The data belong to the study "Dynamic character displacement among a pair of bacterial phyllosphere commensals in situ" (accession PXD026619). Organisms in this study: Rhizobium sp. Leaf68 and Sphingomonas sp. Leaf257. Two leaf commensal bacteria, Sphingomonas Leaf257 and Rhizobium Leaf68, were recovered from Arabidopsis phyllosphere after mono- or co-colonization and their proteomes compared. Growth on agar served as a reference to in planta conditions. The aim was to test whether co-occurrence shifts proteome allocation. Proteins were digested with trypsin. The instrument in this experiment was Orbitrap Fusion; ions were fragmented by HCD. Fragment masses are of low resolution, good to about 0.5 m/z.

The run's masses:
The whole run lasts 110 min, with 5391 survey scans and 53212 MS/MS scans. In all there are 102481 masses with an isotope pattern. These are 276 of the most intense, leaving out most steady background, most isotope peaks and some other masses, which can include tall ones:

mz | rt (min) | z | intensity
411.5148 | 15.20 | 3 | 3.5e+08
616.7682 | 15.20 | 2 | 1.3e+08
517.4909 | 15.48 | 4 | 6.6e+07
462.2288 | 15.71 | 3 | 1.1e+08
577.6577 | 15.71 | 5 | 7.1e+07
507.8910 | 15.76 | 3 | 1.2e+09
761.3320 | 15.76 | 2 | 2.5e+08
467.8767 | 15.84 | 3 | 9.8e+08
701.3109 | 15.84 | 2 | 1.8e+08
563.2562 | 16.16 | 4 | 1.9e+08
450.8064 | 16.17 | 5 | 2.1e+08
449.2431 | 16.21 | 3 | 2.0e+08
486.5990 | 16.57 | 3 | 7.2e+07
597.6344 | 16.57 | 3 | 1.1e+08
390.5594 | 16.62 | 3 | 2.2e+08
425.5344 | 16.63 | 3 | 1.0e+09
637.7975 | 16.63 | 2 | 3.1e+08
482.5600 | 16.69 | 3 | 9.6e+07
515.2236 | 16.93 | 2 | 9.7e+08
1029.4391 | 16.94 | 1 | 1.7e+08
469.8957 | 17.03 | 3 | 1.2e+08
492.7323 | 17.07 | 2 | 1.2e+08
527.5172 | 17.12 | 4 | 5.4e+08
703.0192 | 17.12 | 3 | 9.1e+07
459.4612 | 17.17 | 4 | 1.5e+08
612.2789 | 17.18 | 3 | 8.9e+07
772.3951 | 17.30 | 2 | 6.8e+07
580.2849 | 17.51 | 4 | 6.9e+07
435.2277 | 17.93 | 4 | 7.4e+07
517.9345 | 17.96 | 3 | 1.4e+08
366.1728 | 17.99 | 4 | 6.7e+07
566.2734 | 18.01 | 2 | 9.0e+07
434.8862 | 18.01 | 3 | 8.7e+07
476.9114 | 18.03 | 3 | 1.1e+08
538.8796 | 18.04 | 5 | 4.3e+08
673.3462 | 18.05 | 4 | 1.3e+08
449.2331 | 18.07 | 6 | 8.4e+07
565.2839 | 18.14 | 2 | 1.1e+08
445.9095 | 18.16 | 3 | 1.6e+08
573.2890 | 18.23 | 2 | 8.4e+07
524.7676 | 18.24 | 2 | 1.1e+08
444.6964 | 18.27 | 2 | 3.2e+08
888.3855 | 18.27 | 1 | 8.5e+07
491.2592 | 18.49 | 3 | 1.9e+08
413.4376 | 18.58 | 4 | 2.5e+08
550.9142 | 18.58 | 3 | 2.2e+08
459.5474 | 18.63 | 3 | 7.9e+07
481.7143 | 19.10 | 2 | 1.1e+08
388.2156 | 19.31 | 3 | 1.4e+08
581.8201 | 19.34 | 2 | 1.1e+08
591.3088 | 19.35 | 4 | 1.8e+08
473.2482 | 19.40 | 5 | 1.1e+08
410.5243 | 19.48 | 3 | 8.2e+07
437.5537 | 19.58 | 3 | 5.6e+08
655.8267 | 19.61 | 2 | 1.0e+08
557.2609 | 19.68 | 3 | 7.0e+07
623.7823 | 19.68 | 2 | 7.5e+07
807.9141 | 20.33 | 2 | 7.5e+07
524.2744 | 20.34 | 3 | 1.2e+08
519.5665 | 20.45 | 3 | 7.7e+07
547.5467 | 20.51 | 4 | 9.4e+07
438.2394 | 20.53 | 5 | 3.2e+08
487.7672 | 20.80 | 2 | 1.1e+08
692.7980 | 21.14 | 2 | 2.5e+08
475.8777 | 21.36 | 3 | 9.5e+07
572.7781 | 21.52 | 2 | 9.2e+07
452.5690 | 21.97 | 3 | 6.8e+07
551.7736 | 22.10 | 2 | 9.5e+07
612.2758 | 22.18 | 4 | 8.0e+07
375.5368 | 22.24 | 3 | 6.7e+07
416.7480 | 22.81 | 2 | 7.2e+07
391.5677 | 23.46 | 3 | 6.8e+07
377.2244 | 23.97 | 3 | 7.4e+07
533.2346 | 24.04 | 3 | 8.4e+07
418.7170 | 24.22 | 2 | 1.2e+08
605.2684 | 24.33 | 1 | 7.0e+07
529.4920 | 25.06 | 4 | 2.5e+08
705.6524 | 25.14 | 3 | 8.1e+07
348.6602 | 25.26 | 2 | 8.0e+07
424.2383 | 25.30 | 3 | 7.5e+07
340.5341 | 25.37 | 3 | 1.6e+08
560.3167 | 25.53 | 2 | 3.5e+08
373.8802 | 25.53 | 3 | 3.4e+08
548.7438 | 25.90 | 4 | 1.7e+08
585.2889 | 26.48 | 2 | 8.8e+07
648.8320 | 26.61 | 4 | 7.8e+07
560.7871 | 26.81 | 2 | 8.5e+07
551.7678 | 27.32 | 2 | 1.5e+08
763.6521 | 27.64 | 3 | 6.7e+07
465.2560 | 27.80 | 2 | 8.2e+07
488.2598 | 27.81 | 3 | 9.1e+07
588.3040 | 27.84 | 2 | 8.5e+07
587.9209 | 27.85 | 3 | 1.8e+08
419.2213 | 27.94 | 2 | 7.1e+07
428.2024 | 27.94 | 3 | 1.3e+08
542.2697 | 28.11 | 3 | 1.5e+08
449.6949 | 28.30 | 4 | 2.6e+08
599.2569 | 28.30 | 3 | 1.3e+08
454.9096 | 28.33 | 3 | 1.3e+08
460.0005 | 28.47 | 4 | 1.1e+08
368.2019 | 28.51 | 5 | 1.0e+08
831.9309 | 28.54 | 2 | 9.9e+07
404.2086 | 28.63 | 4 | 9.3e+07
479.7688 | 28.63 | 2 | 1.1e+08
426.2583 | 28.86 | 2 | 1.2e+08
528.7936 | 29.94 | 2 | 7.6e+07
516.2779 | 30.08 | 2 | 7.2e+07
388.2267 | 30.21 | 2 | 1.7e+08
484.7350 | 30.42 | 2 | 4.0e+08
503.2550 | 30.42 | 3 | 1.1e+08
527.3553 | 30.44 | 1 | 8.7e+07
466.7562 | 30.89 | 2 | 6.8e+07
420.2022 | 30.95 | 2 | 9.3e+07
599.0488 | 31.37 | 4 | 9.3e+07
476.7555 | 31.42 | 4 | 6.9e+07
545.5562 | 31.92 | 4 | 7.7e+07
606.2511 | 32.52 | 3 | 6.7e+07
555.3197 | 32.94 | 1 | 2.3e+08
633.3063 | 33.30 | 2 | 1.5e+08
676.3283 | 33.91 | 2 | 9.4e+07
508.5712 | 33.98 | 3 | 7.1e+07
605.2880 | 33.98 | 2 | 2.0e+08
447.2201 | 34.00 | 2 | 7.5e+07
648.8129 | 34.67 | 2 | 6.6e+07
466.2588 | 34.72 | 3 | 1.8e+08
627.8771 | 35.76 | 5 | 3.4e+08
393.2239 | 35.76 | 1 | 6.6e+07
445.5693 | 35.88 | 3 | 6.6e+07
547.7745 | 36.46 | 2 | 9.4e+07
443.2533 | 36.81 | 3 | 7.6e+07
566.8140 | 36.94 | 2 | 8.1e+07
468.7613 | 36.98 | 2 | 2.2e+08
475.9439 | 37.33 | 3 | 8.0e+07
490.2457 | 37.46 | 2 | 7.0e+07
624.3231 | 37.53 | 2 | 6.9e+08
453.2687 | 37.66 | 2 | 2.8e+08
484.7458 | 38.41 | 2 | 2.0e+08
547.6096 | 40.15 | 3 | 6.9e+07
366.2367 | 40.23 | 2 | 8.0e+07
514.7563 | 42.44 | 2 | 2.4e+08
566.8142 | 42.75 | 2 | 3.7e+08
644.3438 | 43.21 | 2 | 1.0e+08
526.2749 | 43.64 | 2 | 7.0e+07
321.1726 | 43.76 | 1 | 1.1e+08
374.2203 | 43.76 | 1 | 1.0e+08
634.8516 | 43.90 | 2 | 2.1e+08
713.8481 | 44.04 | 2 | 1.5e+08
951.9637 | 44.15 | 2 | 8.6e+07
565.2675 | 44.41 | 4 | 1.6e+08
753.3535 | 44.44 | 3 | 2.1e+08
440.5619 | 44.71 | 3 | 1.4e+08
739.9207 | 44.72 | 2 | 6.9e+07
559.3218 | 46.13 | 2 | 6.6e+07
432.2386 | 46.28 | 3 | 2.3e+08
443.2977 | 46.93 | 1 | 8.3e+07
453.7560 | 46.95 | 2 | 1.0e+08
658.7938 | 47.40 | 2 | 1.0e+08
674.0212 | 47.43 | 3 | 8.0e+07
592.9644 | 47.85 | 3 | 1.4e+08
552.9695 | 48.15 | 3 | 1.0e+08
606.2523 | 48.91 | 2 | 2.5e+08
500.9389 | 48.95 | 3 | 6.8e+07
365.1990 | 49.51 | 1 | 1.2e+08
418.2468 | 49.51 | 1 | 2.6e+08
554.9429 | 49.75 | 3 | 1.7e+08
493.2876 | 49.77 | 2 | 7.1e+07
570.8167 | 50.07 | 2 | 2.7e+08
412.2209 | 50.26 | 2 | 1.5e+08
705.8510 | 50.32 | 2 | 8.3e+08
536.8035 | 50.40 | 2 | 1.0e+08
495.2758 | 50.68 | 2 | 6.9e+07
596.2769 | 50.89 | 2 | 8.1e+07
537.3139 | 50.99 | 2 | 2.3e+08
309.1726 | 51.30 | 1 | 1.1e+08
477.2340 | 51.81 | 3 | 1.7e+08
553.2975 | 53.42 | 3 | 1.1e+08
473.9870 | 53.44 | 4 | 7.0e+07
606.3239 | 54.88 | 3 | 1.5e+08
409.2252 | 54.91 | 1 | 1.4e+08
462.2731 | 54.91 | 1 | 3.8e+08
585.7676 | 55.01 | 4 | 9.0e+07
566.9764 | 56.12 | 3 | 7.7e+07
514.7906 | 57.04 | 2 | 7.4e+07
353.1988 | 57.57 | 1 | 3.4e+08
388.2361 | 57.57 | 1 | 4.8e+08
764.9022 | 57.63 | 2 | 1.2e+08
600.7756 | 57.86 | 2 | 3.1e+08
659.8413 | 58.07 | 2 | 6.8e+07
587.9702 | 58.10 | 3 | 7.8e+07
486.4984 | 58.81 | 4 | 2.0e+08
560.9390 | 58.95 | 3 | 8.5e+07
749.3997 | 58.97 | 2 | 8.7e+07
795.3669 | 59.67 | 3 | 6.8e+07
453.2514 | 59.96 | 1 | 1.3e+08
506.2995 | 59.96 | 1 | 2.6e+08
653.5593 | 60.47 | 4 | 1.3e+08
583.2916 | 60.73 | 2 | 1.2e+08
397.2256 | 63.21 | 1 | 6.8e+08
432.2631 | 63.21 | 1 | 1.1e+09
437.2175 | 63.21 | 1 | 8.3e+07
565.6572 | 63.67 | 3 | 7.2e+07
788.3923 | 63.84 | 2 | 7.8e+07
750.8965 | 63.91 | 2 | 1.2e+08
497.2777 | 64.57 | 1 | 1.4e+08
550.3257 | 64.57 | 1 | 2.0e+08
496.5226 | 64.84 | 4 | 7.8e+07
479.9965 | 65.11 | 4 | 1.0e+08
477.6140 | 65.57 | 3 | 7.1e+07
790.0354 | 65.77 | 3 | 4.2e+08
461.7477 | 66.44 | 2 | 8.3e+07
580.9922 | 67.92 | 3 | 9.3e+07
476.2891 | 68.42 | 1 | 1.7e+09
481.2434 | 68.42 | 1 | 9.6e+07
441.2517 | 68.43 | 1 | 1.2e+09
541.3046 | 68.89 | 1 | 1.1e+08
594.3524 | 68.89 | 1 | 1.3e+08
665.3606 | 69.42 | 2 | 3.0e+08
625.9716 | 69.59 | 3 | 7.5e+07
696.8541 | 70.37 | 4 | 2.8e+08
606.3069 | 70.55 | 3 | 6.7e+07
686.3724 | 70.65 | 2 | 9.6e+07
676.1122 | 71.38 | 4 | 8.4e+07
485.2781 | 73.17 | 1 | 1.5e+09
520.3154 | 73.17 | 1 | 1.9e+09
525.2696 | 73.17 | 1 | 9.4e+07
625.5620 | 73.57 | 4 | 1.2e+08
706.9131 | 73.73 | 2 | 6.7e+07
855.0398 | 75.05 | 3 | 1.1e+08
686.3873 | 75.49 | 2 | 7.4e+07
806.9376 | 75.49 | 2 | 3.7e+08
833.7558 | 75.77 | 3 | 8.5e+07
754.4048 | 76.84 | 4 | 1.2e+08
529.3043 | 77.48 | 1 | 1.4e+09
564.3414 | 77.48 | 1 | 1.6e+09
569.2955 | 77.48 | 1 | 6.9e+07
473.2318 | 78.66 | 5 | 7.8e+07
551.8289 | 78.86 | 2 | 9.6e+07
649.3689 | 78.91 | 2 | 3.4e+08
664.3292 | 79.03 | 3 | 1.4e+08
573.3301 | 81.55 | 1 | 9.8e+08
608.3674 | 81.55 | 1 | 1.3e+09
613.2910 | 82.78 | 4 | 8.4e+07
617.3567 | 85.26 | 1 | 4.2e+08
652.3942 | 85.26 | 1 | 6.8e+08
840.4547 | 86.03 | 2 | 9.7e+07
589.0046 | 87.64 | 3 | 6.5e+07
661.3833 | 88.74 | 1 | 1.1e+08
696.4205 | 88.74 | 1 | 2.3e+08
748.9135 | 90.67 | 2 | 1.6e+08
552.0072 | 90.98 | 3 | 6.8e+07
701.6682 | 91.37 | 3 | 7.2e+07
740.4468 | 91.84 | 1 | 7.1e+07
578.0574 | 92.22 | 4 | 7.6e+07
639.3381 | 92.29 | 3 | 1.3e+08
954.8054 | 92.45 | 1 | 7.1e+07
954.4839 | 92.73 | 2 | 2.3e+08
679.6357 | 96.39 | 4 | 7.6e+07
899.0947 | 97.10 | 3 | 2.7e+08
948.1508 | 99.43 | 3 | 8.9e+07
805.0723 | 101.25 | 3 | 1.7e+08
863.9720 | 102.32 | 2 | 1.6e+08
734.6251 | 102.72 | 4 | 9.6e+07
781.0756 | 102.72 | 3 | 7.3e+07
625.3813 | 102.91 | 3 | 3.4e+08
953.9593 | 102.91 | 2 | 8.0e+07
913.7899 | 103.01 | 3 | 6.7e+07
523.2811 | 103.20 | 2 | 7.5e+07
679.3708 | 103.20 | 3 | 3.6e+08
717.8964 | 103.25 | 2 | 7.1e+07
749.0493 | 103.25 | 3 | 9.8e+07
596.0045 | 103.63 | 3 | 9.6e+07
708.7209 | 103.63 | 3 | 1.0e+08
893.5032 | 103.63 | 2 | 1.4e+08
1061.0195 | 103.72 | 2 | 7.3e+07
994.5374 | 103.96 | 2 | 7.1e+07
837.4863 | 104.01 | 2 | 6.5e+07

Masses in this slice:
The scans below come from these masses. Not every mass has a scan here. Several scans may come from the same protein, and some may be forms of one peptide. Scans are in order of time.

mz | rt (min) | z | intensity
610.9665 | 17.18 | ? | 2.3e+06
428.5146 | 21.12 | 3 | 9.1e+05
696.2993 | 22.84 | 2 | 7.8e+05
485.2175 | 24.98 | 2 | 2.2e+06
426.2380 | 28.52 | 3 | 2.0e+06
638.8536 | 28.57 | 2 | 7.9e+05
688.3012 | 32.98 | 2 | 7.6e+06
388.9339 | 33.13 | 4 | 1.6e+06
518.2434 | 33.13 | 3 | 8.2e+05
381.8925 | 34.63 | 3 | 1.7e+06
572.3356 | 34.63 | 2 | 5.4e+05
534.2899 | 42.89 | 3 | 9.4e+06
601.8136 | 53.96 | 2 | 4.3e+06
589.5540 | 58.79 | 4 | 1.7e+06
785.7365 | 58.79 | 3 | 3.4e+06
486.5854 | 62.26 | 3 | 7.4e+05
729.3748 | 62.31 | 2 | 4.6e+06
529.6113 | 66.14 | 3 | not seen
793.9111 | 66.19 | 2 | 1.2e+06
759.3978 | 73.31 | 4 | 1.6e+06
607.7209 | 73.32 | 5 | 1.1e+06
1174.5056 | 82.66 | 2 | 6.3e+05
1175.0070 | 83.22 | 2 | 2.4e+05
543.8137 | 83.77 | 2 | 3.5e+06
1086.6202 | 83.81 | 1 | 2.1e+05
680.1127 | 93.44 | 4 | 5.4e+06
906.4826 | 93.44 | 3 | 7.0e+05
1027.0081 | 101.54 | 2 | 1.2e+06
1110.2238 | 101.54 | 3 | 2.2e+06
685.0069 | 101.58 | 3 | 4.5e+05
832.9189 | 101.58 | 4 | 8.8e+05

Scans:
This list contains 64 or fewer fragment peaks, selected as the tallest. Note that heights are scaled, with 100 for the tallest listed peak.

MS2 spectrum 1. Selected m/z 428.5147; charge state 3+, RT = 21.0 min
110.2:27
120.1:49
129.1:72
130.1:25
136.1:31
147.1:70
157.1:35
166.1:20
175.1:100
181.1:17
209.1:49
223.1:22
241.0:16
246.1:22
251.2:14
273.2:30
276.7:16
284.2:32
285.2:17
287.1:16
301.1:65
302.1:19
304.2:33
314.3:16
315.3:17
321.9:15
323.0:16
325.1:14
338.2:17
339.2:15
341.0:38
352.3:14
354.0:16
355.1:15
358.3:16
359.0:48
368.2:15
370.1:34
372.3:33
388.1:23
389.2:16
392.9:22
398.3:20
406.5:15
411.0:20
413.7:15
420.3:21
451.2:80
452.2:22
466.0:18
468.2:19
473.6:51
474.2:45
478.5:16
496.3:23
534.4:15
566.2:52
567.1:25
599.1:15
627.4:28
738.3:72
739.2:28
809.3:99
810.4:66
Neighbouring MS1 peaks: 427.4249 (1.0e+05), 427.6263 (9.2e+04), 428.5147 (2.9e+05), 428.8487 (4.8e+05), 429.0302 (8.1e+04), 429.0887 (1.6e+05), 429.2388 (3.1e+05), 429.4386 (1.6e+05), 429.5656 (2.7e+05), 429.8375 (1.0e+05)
Fragment ions: 175.1 = y1, 304.2 = y2, 451.2 = y3, 566.2 = y4, 341.0 = y5^2, 738.3 = y6, 370.1 = y6^2, 809.3 = y7, 473.6 = y8^2, 599.1 = y10^2, 338.2 = b3, 287.1 = y2-17, 147.1 = a2, 157.1 = y1-18 or b2-18, 120.1 = F immonium, 136.1 = Y immonium, 452.2 = y3 iso1, 567.1 = y4 iso1, 739.2 = y6 iso1, 810.4 = y7 iso1
Leading candidate: SSYHAGDDFER 0.99

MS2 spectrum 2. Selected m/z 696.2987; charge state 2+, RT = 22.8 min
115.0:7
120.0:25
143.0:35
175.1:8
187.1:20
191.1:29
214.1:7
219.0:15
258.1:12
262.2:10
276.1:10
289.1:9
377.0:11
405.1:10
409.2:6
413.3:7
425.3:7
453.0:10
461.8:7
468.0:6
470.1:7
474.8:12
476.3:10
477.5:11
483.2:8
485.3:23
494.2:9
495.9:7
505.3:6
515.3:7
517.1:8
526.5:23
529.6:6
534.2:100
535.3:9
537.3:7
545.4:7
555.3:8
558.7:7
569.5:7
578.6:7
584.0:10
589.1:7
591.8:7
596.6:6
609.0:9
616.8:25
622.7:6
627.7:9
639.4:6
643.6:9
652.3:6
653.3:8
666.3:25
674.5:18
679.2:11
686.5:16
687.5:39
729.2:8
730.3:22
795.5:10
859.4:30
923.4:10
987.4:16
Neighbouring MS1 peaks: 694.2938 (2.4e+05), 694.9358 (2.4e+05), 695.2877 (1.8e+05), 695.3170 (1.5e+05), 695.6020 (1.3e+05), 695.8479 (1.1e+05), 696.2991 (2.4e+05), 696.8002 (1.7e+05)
Fragment ions: 175.1 = y1, 262.2 = y2, 425.3 = y3, 526.5 = y4, 730.3 = y6, 859.4 = y7, 987.4 = y8, 494.2 = y8^2, 558.7 = y9^2, 622.7 = y11^2, 219.0 = b2, 276.1 = b3, 405.1 = b4, 258.1 = b3-18, 515.3 = b5-18, 191.1 = a2, 377.0 = a4, 505.3 = a5, 687.5 = p-18^2
Leading candidate: FAGEQEGM(ox)TYSR 0.99

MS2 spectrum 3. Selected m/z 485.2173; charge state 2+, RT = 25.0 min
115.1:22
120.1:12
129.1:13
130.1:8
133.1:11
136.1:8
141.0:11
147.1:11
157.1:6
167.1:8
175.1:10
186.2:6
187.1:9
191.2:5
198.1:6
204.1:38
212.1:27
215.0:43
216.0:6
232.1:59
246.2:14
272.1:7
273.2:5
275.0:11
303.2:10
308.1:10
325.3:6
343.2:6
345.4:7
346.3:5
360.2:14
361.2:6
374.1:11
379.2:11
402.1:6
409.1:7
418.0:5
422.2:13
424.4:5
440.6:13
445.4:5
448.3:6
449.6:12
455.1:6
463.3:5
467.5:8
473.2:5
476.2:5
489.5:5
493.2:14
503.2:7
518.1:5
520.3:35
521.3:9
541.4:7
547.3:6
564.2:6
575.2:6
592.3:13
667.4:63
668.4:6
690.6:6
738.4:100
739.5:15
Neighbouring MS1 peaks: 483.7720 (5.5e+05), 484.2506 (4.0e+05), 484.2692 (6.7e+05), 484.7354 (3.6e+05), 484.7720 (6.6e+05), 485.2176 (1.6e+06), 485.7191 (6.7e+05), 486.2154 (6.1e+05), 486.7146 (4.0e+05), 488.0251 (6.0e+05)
Fragment ions: 147.1 = y1, 246.2 = y2, 360.2 = y3, 520.3 = y4, 667.4 = y5, 738.4 = y6, 232.1 = b2, 303.2 = b3, 129.1 = y1-18, 343.2 = y3-17, 503.2 = y4-17, 592.3 = b5-18, 204.1 = a2, 275.0 = a3, 422.2 = a4, 120.1 = F immonium, 521.3 = y4 iso1, 668.4 = y5 iso1, 739.5 = y6 iso1
Leading candidate: AC(cam)AFC(cam)NVK 0.99

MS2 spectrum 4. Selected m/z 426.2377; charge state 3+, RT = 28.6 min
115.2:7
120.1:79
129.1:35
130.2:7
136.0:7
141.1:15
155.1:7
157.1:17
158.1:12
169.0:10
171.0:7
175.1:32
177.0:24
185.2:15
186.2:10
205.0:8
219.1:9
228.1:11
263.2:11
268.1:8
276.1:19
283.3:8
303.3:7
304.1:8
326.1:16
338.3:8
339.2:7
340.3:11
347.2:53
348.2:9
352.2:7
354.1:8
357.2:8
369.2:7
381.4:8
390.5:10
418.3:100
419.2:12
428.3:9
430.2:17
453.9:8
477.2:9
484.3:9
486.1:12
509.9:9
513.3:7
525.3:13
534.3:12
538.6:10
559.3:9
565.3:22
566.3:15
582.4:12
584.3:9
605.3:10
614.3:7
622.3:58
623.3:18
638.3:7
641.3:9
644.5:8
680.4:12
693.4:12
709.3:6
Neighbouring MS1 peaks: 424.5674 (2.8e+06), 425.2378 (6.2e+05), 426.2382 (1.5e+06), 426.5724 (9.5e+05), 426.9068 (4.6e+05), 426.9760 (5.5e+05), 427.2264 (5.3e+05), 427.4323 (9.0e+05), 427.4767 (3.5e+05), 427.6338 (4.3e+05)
Fragment ions: 175.1 = y1, 276.1 = y2, 347.2 = y3, 418.3 = y4, 565.3 = y5, 283.3 = y5^2, 622.3 = y6, 693.4 = y7, 525.3 = y11^2, 228.1 = b2, 584.3 = b6, 357.2 = b8^2, 430.2 = b9^2, 157.1 = y1-18, 638.3 = b7-17, 120.1 = F immonium, 419.2 = y4 iso1, 623.3 = y6 iso1
Leading candidate: VKAPTSAGFAATR 0.99

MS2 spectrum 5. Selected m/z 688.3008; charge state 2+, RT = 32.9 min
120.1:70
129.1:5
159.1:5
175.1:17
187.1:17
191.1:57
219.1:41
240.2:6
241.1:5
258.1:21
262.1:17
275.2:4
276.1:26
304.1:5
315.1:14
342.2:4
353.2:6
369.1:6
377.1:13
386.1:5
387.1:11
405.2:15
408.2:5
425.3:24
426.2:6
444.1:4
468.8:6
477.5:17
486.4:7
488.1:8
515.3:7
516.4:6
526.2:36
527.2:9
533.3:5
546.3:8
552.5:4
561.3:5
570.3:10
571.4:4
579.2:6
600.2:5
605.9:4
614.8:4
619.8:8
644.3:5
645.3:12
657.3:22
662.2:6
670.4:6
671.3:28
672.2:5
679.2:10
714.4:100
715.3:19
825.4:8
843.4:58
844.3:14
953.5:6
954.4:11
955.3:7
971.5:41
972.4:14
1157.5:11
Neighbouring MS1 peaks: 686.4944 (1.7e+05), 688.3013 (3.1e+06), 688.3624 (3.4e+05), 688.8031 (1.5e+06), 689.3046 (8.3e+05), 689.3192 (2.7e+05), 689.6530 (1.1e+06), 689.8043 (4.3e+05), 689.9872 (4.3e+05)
Relative to scan 2, the neutral mass is about 16.00 Da lighter. Shared peaks include that scan's b2, b3, b4, y1, y2, y3 and y4. Shifted by that mass, divided by the ion's charge: scan 2's y6 to 714.4, y7 to 843.4, y8 to 971.5, y8^2 to 486.4, y11^2 to 614.8.
Fragment ions: 175.1 = y1, 262.1 = y2, 425.3 = y3, 526.2 = y4, 657.3 = y5, 714.4 = y6, 843.4 = y7, 971.5 = y8, 486.4 = y8^2, 1157.5 = y10, 579.2 = y10^2, 614.8 = y11^2, 219.1 = b2, 276.1 = b3, 405.2 = b4, 533.3 = b5, 662.2 = b6, 408.2 = y3-17, 825.4 = y7-18, 953.5 = y8-18, 954.4 = y8-17, 477.5 = y8-18^2, 570.3 = y10-18^2, 258.1 = b3-18, 387.1 = b4-18, 515.3 = b5-18, 644.3 = b6-18, 645.3 = b6-17, 191.1 = a2, 377.1 = a4, 679.2 = p-18^2, 426.2 = y3 iso1, 527.2 = y4 iso1, 715.3 = y6 iso1, 844.3 = y7 iso1, 955.3 = y8-17 iso1, 972.4 = y8 iso1
Leading candidate: FAGEQEGMTYSR 0.99

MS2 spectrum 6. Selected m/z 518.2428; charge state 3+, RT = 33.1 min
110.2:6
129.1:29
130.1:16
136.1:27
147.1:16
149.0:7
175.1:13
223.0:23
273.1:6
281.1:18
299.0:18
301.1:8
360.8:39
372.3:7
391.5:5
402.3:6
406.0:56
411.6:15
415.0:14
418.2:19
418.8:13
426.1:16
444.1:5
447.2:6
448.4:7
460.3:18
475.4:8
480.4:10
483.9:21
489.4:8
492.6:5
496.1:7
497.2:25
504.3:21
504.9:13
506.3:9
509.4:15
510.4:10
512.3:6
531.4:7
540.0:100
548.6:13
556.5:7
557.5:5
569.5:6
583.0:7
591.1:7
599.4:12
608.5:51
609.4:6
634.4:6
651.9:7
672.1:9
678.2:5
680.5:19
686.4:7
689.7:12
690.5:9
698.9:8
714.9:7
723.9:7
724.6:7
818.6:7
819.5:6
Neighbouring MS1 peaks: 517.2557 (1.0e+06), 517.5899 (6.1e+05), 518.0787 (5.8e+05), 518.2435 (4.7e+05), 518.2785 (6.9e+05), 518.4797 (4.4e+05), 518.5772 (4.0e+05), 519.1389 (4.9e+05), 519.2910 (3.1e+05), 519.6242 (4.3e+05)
Fragment ions: 360.8 = y5^2, 418.2 = y6^2, 504.3 = y8^2, 540.0 = y9^2, 608.5 = y10^2, 406.0 = y10^3, 599.4 = y10-18^2, 147.1 = a2, 175.1 = y1 or b2, 460.3 = y11^3 or b12^3, 689.7 = y11^2 or b12^2, 110.2 = H immonium, 136.1 = Y immonium
Leading candidate: SSYHAGDDFERLR 0.99

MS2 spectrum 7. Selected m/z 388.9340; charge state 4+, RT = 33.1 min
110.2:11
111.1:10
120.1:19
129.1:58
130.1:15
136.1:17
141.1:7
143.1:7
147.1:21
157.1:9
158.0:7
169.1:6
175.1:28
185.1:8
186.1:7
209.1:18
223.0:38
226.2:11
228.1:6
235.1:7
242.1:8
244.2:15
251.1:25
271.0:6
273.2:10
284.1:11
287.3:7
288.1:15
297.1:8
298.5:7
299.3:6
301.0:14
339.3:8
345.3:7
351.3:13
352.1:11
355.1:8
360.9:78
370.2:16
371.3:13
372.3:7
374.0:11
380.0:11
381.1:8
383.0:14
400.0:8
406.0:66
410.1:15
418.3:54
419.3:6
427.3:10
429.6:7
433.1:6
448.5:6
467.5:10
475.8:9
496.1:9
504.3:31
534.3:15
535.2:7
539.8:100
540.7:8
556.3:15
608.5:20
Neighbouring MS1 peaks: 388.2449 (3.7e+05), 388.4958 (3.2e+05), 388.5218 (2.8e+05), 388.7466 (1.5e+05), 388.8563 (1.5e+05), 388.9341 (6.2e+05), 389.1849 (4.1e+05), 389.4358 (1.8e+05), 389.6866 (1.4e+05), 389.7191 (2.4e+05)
Same neutral mass as scan 6, at another charge and at about the same time. The peaks in common include that scan's y5^2, y6^2, y8^2, y9^2, y10^2 and y10^3.
Fragment ions: 288.1 = y2, 223.0 = y3^2, 287.3 = y4^2, 360.9 = y5^2, 418.3 = y6^2, 475.8 = y7^2, 504.3 = y8^2, 539.8 = y9^2, 608.5 = y10^2, 406.0 = y10^3, 427.3 = y3-17, 556.3 = y4-17, 147.1 = a2, 157.1 = y1-18 or b2-18, 175.1 = y1 or b2, 110.2 = H immonium, 120.1 = F immonium, 136.1 = Y immonium
Leading candidate: SSYHAGDDFERLR 0.99

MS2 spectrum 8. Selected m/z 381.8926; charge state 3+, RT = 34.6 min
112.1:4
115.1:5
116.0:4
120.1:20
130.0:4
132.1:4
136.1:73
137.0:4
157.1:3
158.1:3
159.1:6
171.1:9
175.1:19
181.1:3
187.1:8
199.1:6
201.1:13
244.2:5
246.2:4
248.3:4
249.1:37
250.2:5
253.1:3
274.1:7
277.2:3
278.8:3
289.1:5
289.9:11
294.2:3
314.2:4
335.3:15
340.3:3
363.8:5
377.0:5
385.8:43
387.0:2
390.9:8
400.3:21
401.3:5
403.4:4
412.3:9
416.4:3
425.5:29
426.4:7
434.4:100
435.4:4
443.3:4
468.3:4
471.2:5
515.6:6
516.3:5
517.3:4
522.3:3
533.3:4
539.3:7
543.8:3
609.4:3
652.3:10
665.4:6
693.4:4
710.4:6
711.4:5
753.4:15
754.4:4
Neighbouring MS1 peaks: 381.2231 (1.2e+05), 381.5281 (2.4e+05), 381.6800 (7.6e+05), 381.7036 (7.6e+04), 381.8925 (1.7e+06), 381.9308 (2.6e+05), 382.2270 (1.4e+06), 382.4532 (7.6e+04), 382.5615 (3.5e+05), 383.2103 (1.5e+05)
Fragment ions: 175.1 = y1, 246.2 = y2, 400.3 = y4, 201.1 = y4^2, 335.3 = y6^2, 385.8 = y7^2, 434.4 = y8^2, 289.9 = y8^3, 277.2 = b2, 652.3 = y6-17, 753.4 = y7-17, 425.5 = y8-18^2, 412.3 = b7-18^2, 249.1 = a2, 136.1 = Y immonium, 401.3 = y4 iso1, 754.4 = y7-17 iso1
Leading candidate: LYPTIRPGAR 0.98

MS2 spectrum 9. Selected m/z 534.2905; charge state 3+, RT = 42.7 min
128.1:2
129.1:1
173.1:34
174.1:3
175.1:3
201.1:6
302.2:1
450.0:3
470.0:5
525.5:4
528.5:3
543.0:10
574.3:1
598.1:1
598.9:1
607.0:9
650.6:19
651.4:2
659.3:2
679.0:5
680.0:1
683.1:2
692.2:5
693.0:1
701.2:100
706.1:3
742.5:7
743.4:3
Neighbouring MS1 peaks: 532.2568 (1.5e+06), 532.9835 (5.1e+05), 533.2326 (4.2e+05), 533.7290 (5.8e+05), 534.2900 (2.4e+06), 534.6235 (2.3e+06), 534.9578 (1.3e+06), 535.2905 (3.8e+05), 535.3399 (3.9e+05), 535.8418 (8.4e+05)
Fragment ions: 175.1 = y1, 742.5 = y7, 450.0 = y8^2, 543.0 = y9^2, 607.0 = y10^2, 650.6 = y11^2, 701.2 = y12^2, 201.1 = b2, 470.0 = b8-18^2, 173.1 = a2, 528.5 = p-18^3, 743.4 = y7 iso1
Leading candidate: SITSQWRPATQAVR 0.99

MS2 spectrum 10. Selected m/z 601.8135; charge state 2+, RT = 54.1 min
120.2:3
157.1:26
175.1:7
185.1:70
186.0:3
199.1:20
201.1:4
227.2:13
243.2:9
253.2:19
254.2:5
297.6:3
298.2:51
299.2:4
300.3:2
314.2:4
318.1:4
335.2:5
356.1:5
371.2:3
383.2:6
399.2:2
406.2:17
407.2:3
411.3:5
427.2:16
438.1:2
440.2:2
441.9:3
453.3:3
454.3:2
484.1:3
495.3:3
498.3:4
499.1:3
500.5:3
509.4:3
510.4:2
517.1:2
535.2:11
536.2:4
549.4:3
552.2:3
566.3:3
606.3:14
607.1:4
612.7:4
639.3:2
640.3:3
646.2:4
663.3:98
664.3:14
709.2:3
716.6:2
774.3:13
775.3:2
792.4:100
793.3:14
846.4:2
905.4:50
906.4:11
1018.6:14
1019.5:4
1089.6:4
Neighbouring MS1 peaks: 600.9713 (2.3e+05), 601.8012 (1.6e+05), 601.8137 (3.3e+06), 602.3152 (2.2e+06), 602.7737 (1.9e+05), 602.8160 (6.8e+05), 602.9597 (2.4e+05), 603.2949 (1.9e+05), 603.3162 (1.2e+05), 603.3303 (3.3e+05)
Fragment ions: 175.1 = y1, 335.2 = y2, 406.2 = y3, 535.2 = y4, 606.3 = y5, 663.3 = y6, 792.4 = y7, 905.4 = y8, 453.3 = y8^2, 1018.6 = y9, 1089.6 = y10, 185.1 = b2, 298.2 = b3, 411.3 = b4, 318.1 = y2-17, 517.1 = y4-18, 646.2 = y6-17, 774.3 = y7-18, 383.2 = a4, 157.1 = y1-18 or a2, 407.2 = y3 iso1, 536.2 = y4 iso1, 607.1 = y5 iso1, 664.3 = y6 iso1, 793.3 = y7 iso1, 906.4 = y8 iso1, 1019.5 = y9 iso1
Leading candidate: IALLEGAEAC(cam)R 0.99

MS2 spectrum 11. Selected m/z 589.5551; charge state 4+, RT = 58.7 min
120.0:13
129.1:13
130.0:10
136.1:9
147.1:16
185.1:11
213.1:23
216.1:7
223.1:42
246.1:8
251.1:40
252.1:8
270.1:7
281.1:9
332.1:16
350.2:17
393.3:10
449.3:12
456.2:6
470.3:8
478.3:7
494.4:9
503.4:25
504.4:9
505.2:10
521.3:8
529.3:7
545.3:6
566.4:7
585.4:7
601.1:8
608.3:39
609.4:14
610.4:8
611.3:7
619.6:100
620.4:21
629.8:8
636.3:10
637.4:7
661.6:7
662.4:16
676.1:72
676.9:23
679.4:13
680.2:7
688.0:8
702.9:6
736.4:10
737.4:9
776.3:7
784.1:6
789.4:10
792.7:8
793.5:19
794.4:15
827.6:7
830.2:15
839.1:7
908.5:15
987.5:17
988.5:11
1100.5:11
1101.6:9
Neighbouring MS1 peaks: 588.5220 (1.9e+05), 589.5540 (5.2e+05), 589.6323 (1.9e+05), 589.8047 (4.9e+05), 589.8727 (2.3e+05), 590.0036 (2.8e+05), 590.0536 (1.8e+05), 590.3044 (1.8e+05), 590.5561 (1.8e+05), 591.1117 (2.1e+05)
Fragment ions: 147.1 = y1, 246.1 = y2, 393.3 = y3, 521.3 = y4, 608.3 = y5, 679.4 = y6, 736.4 = y7, 793.5 = y8, 908.5 = y9, 251.1 = b2, 350.2 = b3, 449.3 = b4, 637.4 = b6, 619.6 = b11^2, 676.1 = b12^2, 839.1 = b16^2, 129.1 = y1-18, 662.4 = y6-17, 987.5 = y10-18, 332.1 = b3-18, 223.1 = a2, 503.4 = y10^2 or y4-18, 120.0 = F immonium, 609.4 = y5 iso1, 680.2 = y6 iso1
Leading candidate: HIVVTSVDRDDLPDGGASQFVK 0.99

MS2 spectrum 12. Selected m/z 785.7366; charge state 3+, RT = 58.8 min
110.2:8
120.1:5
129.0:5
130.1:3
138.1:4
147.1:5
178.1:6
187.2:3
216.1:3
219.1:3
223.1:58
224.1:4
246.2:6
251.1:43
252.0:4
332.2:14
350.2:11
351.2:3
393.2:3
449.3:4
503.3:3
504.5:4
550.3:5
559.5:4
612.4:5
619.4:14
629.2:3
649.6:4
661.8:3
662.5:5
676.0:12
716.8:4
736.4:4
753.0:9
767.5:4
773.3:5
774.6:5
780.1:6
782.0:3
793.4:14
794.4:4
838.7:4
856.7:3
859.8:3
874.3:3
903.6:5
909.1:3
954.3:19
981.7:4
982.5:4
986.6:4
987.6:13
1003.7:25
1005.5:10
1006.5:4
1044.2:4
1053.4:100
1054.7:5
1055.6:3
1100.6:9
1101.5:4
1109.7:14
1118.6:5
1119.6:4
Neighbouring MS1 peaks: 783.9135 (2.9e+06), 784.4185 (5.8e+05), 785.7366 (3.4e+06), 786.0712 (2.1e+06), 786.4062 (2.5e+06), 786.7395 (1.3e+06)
The same neutral mass as scan 11, at another charge and at about the same time. Recurring here: that scan's b2, b3, b4, b12^2, y1, y2, y3 and y8.
Fragment ions: 147.1 = y1, 246.2 = y2, 393.2 = y3, 793.4 = y8, 1005.5 = y10, 1118.6 = y11, 753.0 = y14^2, 859.8 = y16^2, 903.6 = y17^2, 954.3 = y18^2, 1003.7 = y19^2, 1053.4 = y20^2, 1109.7 = y21^2, 251.1 = b2, 350.2 = b3, 449.3 = b4, 550.3 = b5, 676.0 = b12^2, 782.0 = b14^2, 987.6 = y10-18, 332.2 = b3-18, 223.1 = a2, 619.4 = b6-18 or b11^2, 1100.6 = y21-18^2 or y11-18, 120.1 = F immonium, 351.2 = b3 iso1, 794.4 = y8 iso1, 1006.5 = y10 iso1, 1119.6 = y11 iso1
Leading candidate: HIVVTSVDRDDLPDGGASQFVK 0.99

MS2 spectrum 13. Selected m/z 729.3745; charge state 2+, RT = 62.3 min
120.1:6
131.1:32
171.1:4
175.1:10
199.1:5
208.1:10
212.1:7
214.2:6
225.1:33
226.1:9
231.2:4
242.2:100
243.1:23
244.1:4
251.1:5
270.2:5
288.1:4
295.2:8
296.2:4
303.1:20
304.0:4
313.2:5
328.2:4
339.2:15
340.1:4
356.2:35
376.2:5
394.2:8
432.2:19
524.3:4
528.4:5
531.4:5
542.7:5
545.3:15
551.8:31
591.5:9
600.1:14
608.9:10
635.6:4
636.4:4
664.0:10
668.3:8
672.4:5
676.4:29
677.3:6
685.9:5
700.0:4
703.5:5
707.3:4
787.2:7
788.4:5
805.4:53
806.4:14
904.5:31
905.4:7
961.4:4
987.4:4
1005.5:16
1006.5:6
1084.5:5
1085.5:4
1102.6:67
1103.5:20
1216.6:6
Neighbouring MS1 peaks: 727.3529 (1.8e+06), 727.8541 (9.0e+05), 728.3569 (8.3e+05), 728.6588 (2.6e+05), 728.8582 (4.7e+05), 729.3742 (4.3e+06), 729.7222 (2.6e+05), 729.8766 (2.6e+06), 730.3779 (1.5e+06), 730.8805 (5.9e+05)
Fragment ions: 175.1 = y1, 303.1 = y2, 432.2 = y3, 545.3 = y4, 676.4 = y5, 805.4 = y6, 904.5 = y7, 1005.5 = y8, 1102.6 = y9, 551.8 = y9^2, 1216.6 = y10, 608.9 = y10^2, 242.2 = b2, 356.2 = b3, 394.2 = y6-18^2, 1084.5 = y9-18, 664.0 = y11-18^2, 225.1 = b2-17, 339.2 = b3-17, 636.4 = b6-17, 214.2 = a2, 328.2 = a3, 677.3 = y5 iso1, 806.4 = y6 iso1, 905.4 = y7 iso1, 1006.5 = y8 iso1, 1103.5 = y9 iso1
Leading candidate: LQNPTVEMLEQR 0.99

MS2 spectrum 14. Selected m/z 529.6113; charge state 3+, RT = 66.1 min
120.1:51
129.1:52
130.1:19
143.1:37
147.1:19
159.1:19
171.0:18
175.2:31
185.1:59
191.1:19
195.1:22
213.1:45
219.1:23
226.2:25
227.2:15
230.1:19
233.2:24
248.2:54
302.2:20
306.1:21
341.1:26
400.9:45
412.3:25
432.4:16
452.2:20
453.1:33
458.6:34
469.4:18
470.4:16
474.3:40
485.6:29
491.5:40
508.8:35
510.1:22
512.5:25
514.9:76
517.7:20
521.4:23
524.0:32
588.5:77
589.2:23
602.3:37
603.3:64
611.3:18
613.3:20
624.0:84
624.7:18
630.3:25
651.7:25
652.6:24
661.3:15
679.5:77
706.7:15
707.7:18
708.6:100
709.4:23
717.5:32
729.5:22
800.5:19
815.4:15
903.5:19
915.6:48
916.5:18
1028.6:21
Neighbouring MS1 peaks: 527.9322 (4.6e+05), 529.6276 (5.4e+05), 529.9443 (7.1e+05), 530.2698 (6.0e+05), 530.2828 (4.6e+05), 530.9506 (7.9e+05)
Fragment ions: 147.1 = y1, 248.2 = y2, 474.3 = y4, 630.3 = y5, 729.5 = y6, 800.5 = y7, 400.9 = y7^2, 915.6 = y8, 458.6 = y8^2, 306.1 = y8^3, 1028.6 = y9, 514.9 = y9^2, 588.5 = y10^2, 624.0 = y11^2, 491.5 = y13^3, 213.1 = b2, 341.1 = b3, 412.3 = b4, 129.1 = y1-18, 230.1 = y2-18, 613.3 = y5-17, 195.1 = b2-18, 661.3 = b12-18^2, 185.1 = a2, 524.0 = p-18^3, 120.1 = F immonium, 916.5 = y8 iso1
Leading candidate: DPQAFLDAVRPETK 0.99

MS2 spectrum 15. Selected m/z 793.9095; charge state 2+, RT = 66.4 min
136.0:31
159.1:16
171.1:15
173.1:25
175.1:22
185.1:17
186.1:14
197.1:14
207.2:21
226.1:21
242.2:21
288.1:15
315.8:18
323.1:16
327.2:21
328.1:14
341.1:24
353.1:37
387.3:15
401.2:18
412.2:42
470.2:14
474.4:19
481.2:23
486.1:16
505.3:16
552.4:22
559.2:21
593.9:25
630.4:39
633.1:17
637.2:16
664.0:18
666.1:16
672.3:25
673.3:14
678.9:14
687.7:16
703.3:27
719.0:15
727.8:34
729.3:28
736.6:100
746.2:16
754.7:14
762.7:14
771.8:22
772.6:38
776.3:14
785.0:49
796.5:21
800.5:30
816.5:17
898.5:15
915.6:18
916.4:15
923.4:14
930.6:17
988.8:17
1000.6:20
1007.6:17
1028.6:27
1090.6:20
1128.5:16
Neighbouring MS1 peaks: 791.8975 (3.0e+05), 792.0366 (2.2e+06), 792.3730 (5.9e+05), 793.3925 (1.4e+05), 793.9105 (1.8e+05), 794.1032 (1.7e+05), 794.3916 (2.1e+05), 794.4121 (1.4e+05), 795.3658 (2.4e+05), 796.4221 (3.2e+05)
The same neutral mass as scan 14, at another charge and at about the same time. Recurring here: that scan's b3, b4, y4, y5, y7, y8 and y9.
Fragment ions: 474.4 = y4, 630.4 = y5, 800.5 = y7, 915.6 = y8, 1028.6 = y9, 736.6 = y13^2, 341.1 = b3, 412.2 = b4, 559.2 = b5, 672.3 = b6, 898.5 = y8-17, 323.1 = b3-18, 185.1 = a2, 785.0 = p-18^2, 673.3 = b6 iso1
Leading candidate: DPQAFLDAVRPETK 0.98

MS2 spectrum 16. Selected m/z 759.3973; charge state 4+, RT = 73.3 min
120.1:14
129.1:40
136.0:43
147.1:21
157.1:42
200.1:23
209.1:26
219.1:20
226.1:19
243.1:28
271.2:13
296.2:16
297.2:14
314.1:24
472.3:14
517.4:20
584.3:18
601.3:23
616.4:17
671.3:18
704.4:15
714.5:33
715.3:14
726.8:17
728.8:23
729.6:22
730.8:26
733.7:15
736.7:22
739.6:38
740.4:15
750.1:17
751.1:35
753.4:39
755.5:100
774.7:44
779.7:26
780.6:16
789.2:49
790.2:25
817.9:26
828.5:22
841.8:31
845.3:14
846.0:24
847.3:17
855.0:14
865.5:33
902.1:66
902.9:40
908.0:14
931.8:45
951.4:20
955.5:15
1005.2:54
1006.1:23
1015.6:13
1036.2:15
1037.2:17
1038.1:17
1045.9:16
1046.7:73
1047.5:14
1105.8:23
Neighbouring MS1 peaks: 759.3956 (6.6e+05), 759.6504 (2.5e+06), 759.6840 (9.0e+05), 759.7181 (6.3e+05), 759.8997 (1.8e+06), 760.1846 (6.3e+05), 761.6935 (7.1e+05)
Fragment ions: 472.3 = y4, 601.3 = y5, 714.5 = y6, 828.5 = y7, 671.3 = y11^2, 955.5 = y16^2, 1005.2 = y17^2, 817.9 = y21^3, 841.8 = y22^3, 865.5 = y23^3, 908.0 = y24^3, 931.8 = y25^3, 243.1 = b2, 314.1 = b3, 584.3 = b6, 774.7 = b21^3, 157.1 = y1-18, 226.1 = b2-17, 296.2 = b3-18, 136.0 = Y immonium, 715.3 = y6 iso1
Leading candidate: NKAQAAIESIVEARPDVYNHNLETVPR 0.99

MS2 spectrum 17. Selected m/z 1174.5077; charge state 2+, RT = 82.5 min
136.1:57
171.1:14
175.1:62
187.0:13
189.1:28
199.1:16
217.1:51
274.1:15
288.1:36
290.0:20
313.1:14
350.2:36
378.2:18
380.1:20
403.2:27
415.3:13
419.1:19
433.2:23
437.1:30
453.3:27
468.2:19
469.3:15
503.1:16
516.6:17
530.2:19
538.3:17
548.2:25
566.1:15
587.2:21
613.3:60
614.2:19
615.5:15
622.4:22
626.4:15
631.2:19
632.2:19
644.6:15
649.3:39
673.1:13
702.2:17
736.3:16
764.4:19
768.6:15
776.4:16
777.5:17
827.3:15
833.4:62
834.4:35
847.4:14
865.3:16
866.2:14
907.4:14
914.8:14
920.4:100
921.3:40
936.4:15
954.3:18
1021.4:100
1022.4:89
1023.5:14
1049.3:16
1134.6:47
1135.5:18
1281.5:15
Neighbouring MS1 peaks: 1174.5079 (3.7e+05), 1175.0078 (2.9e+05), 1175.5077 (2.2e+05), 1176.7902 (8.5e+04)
Fragment ions: 175.1 = y1, 290.0 = y2, 453.3 = y3, 613.3 = y4, 776.4 = y5, 833.4 = y6, 920.4 = y7, 1021.4 = y8, 1134.6 = y9, 1281.5 = y10, 217.1 = b2, 380.1 = b3, 437.1 = b4, 566.1 = b5, 954.3 = b9, 199.1 = b2-18, 419.1 = b4-18, 548.2 = b5-18, 649.3 = b6-18, 736.3 = b7-18, 865.3 = b8-18, 936.4 = b9-18, 1049.3 = b10-18, 189.1 = a2, 538.3 = a5, 136.1 = Y immonium, 614.2 = y4 iso1, 834.4 = y6 iso1, 921.3 = y7 iso1, 1135.5 = y9 iso1
Leading candidate: SEYGETSEALFLTSGYC(cam)YDR 0.99

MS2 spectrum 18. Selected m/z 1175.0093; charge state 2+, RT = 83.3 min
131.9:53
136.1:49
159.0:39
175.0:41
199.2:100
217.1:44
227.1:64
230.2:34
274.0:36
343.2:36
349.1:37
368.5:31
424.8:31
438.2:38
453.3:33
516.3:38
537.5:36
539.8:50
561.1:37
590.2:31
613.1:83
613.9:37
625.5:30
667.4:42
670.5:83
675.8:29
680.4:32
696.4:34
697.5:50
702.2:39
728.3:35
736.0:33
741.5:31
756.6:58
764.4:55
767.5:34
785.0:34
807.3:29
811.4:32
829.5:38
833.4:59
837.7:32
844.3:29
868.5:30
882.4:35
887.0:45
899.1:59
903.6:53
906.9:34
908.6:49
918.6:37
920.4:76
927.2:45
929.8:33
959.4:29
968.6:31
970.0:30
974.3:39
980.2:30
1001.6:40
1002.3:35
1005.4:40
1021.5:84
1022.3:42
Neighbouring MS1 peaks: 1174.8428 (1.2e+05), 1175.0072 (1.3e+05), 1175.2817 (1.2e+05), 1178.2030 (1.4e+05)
Fragment ions: 175.0 = y1, 453.3 = y3, 833.4 = y6, 920.4 = y7, 1021.5 = y8, 217.1 = b2, 667.4 = b6, 136.1 = Y immonium, 1022.3 = y8 iso1
Leading candidate: SEYGETSEALFLTSGYC(cam)YDR as its M+1 isotope 0.85

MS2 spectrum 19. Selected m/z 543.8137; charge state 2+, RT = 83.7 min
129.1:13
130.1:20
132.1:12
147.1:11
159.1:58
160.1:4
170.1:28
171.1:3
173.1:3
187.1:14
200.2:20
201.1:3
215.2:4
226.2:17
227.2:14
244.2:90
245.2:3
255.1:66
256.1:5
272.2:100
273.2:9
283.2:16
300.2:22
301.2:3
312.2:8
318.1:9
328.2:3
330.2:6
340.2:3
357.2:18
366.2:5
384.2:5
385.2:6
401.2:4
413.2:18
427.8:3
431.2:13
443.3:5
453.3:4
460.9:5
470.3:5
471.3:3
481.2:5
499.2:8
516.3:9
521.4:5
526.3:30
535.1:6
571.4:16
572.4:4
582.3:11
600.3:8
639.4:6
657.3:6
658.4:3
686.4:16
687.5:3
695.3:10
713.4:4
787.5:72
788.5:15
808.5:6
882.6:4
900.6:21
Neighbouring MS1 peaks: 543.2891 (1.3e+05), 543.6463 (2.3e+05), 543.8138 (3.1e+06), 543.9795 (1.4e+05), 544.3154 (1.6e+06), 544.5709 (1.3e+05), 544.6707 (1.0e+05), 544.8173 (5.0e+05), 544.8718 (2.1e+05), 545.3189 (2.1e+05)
Fragment ions: 147.1 = y1, 244.2 = y2, 357.2 = y3, 470.3 = y4, 571.4 = y5, 686.4 = y6, 787.5 = y7, 900.6 = y8, 300.2 = b2, 401.2 = b3, 516.3 = b4, 129.1 = y1-18, 130.1 = y1-17, 226.2 = y2-18, 340.2 = y3-17, 453.3 = y4-17, 882.6 = y8-18, 283.2 = b2-17, 272.2 = a2, 572.4 = y5 iso1, 687.5 = y6 iso1, 788.5 = y7 iso1
Leading candidate: WLTDTLLPK 0.99

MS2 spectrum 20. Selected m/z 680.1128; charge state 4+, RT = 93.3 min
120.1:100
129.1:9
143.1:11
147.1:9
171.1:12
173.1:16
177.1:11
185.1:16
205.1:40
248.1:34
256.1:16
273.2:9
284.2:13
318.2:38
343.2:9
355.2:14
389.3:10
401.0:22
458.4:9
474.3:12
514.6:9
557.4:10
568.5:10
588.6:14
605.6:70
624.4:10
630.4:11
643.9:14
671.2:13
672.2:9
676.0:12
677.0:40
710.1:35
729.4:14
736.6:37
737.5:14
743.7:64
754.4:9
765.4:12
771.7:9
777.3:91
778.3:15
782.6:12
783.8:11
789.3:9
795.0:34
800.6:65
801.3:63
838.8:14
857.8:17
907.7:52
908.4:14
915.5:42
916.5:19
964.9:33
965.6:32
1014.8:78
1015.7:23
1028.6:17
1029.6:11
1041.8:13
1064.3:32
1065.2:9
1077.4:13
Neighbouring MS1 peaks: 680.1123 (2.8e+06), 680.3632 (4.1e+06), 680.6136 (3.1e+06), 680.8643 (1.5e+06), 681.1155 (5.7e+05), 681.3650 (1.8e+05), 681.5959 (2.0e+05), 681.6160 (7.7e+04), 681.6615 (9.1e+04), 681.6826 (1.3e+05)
Compared with scan 14, the neutral mass is about 1130.61 Da heavier. The peaks in common include that scan's y2, y4, y5, y6, y7^2, y8, y8^2 and y9.
Fragment ions: 147.1 = y1, 248.1 = y2, 474.3 = y4, 630.4 = y5, 729.4 = y6, 401.0 = y7^2, 915.5 = y8, 458.4 = y8^2, 1028.6 = y9, 907.7 = y16^2, 605.6 = y16^3, 964.9 = y17^2, 643.9 = y17^3, 1014.8 = y18^2, 677.0 = y18^3, 1064.3 = y19^2, 710.1 = y19^3, 743.7 = y20^3, 777.3 = y21^3, 838.8 = y23^3, 205.1 = b2, 318.2 = b3, 389.3 = b4, 129.1 = y1-18, 177.1 = a2, 736.6 = y13^2 or b14^2, 857.8 = y24^3 or b24^3, 676.0 = p-18^4, 120.1 = F immonium, 916.5 = y8 iso1, 1029.6 = y9 iso1
Leading candidate: FGIATTVVDARDPQAFLDAVRPETK 0.99

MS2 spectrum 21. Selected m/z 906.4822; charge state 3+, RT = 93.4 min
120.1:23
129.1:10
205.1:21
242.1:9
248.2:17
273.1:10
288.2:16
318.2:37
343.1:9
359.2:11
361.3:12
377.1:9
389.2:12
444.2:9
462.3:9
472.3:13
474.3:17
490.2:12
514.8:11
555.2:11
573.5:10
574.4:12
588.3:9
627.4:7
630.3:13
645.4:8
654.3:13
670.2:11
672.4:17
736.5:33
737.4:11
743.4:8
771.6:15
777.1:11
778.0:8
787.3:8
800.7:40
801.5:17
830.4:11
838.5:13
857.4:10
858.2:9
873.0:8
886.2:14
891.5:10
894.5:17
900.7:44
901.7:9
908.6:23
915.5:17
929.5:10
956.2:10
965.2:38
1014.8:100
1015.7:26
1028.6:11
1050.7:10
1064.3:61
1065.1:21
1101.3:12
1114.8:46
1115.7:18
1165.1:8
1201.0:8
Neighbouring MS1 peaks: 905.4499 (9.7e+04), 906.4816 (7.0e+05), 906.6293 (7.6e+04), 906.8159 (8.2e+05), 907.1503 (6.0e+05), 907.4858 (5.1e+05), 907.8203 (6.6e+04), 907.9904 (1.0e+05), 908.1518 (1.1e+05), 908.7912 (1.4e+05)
The same neutral mass as scan 20, at another charge and at about the same time. The peaks in common include scan 20's y5, y8, y9, y17^2, y18^2, y19^2, y21^3 and y23^3.
Fragment ions: 248.2 = y2, 377.1 = y3, 474.3 = y4, 630.3 = y5, 915.5 = y8, 1028.6 = y9, 514.8 = y9^2, 588.3 = y10^2, 965.2 = y17^2, 1014.8 = y18^2, 1064.3 = y19^2, 1114.8 = y20^2, 1165.1 = y21^2, 777.1 = y21^3, 1201.0 = y22^2, 800.7 = y22^3, 838.5 = y23^3, 205.1 = b2, 318.2 = b3, 389.2 = b4, 490.2 = b5, 129.1 = y1-18, 472.3 = b5-18, 361.3 = a4, 462.3 = a5, 672.4 = b7-18 or b13^2, 736.5 = y13^2 or b14^2, 900.7 = p-18^3, 120.1 = F immonium
Leading candidate: FGIATTVVDARDPQAFLDAVRPETK 0.99

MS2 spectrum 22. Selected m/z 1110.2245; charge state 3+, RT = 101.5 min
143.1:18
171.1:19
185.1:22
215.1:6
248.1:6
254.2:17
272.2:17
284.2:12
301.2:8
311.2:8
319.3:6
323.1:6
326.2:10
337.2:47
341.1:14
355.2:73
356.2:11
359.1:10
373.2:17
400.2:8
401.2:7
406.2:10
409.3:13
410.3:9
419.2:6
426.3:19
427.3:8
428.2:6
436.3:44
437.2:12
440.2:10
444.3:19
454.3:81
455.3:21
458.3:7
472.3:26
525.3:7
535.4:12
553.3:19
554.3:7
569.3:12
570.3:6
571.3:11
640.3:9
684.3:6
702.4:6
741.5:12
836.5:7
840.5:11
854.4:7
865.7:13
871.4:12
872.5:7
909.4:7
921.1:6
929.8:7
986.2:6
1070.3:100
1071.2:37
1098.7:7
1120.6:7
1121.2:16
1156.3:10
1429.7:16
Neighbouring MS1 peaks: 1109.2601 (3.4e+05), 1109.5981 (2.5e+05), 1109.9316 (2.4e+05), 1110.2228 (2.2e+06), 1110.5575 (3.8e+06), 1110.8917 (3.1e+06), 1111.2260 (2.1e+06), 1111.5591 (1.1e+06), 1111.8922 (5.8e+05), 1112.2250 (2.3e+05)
Fragment ions: 248.1 = y2, 319.3 = y3, 406.2 = y4, 569.3 = y5, 640.3 = y6, 741.5 = y7, 840.5 = y8, 865.7 = y16^2, 929.8 = y17^2, 1070.3 = y20^2, 1120.6 = y21^2, 1156.3 = y22^2, 1429.7 = y27^2, 171.1 = b2, 272.2 = b3, 373.2 = b4, 472.3 = b5, 571.3 = b6, 871.4 = b9, 436.3 = b9^2, 301.2 = y3-18, 254.2 = b3-18, 355.2 = b4-18, 454.3 = b5-18, 553.3 = b6-18, 854.4 = b9-17, 143.1 = a2, 444.3 = a5, 356.2 = b4-18 iso1, 455.3 = b5-18 iso1, 554.3 = b6-18 iso1, 872.5 = b9 iso1
Leading candidate: GITTVVDNAFATPALQRPMDFGADVTAYSATK 0.99

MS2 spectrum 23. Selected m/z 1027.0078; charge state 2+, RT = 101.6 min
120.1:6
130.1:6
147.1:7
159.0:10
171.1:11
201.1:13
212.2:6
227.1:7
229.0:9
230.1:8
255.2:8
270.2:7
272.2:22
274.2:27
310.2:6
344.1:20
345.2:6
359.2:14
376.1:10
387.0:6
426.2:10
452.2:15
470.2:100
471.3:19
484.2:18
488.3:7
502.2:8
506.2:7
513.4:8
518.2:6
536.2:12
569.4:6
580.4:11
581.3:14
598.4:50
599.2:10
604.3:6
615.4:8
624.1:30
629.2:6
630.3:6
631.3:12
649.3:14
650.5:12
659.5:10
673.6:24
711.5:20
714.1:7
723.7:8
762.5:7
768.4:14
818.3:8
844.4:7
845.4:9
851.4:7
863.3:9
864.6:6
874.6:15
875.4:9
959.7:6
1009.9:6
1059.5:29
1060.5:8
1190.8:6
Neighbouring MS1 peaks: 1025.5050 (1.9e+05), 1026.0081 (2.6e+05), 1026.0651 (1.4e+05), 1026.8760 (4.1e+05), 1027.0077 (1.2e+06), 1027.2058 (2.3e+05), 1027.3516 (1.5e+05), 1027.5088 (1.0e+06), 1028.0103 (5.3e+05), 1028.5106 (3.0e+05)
Fragment ions: 272.2 = y2, 470.2 = y4, 598.4 = y5, 711.5 = y6, 874.6 = y7, 1059.5 = y9, 159.0 = b2, 274.2 = b3, 502.2 = b5, 649.3 = b6, 762.5 = b7, 255.2 = y2-17, 452.2 = y4-18, 580.4 = y5-18, 581.3 = y5-17, 484.2 = b5-18, 631.3 = b6-18, 845.4 = b8-18, 359.2 = a4, 120.1 = F immonium, 471.3 = y4 iso1, 599.2 = y5 iso1, 875.4 = y7 iso1, 1060.5 = y9 iso1
Leading candidate: SADIDFLTMGQYLQPTPR 0.99

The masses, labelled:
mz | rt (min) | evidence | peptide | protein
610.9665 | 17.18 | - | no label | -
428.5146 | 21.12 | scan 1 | SSYHAGDDFER | lipA
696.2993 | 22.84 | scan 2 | FAGEQEGM(ox)TYSR | metZ
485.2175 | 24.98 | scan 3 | AC(cam)AFC(cam)NVK | lipA
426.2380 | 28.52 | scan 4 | VKAPTSAGFAATR | lipA
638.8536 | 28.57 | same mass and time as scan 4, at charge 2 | VKAPTSAGFAATR | lipA
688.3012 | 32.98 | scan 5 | FAGEQEGMTYSR | metZ
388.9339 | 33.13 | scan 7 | SSYHAGDDFERLR | lipA
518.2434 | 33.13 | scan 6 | SSYHAGDDFERLR | lipA
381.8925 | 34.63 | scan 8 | LYPTIRPGAR | lipA
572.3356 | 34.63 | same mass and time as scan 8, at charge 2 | LYPTIRPGAR | lipA
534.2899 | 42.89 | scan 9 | SITSQWRPATQAVR | metZ
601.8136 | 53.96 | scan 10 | IALLEGAEAC(cam)R | metZ
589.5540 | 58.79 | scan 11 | HIVVTSVDRDDLPDGGASQFVK | lipA
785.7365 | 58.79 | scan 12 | HIVVTSVDRDDLPDGGASQFVK | lipA
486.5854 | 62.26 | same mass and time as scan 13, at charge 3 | LQNPTVEMLEQR | metZ
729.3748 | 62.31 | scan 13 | LQNPTVEMLEQR | metZ
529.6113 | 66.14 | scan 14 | DPQAFLDAVRPETK | metZ
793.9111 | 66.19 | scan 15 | DPQAFLDAVRPETK | metZ
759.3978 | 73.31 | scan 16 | NKAQAAIESIVEARPDVYNHNLETVPR | lipA
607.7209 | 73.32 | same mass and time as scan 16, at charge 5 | NKAQAAIESIVEARPDVYNHNLETVPR | lipA
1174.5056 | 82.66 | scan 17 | SEYGETSEALFLTSGYC(cam)YDR | metZ
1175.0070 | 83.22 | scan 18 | SEYGETSEALFLTSGYC(cam)YDR as its M+1 isotope | metZ
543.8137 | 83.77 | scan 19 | WLTDTLLPK | metZ
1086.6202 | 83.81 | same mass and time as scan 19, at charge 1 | WLTDTLLPK | metZ
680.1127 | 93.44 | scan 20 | FGIATTVVDARDPQAFLDAVRPETK | metZ
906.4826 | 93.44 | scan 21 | FGIATTVVDARDPQAFLDAVRPETK | metZ
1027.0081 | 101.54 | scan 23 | SADIDFLTMGQYLQPTPR | lipA
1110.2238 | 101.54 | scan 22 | GITTVVDNAFATPALQRPMDFGADVTAYSATK | metZ
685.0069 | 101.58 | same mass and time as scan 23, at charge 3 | SADIDFLTMGQYLQPTPR | lipA
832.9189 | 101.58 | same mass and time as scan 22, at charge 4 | GITTVVDNAFATPALQRPMDFGADVTAYSATK | metZ

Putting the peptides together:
- Scans 1, 3, 4, 6, 7, 8, 11, 12, 16 and 23: 8 peptides of Lipoyl synthase (lipA, A0A7Y7QU98, Sphingomonas sanguinis). These scans cover residues 21-33, 74-81, 107-128, 151-187, 231-248 and 284-296 of its 307 residues.
- Scans 2, 5, 9, 10, 13, 14, 15, 17, 18, 19, 20, 21 and 22: 9 peptides of O-succinylhomoserine sulfhydrylase (metZ, A0ABU5LU80, Sphingomonas sanguinis). These scans cover residues 10-23, 29-48, 56-90, 125-158 and 186-217 of its 402 residues.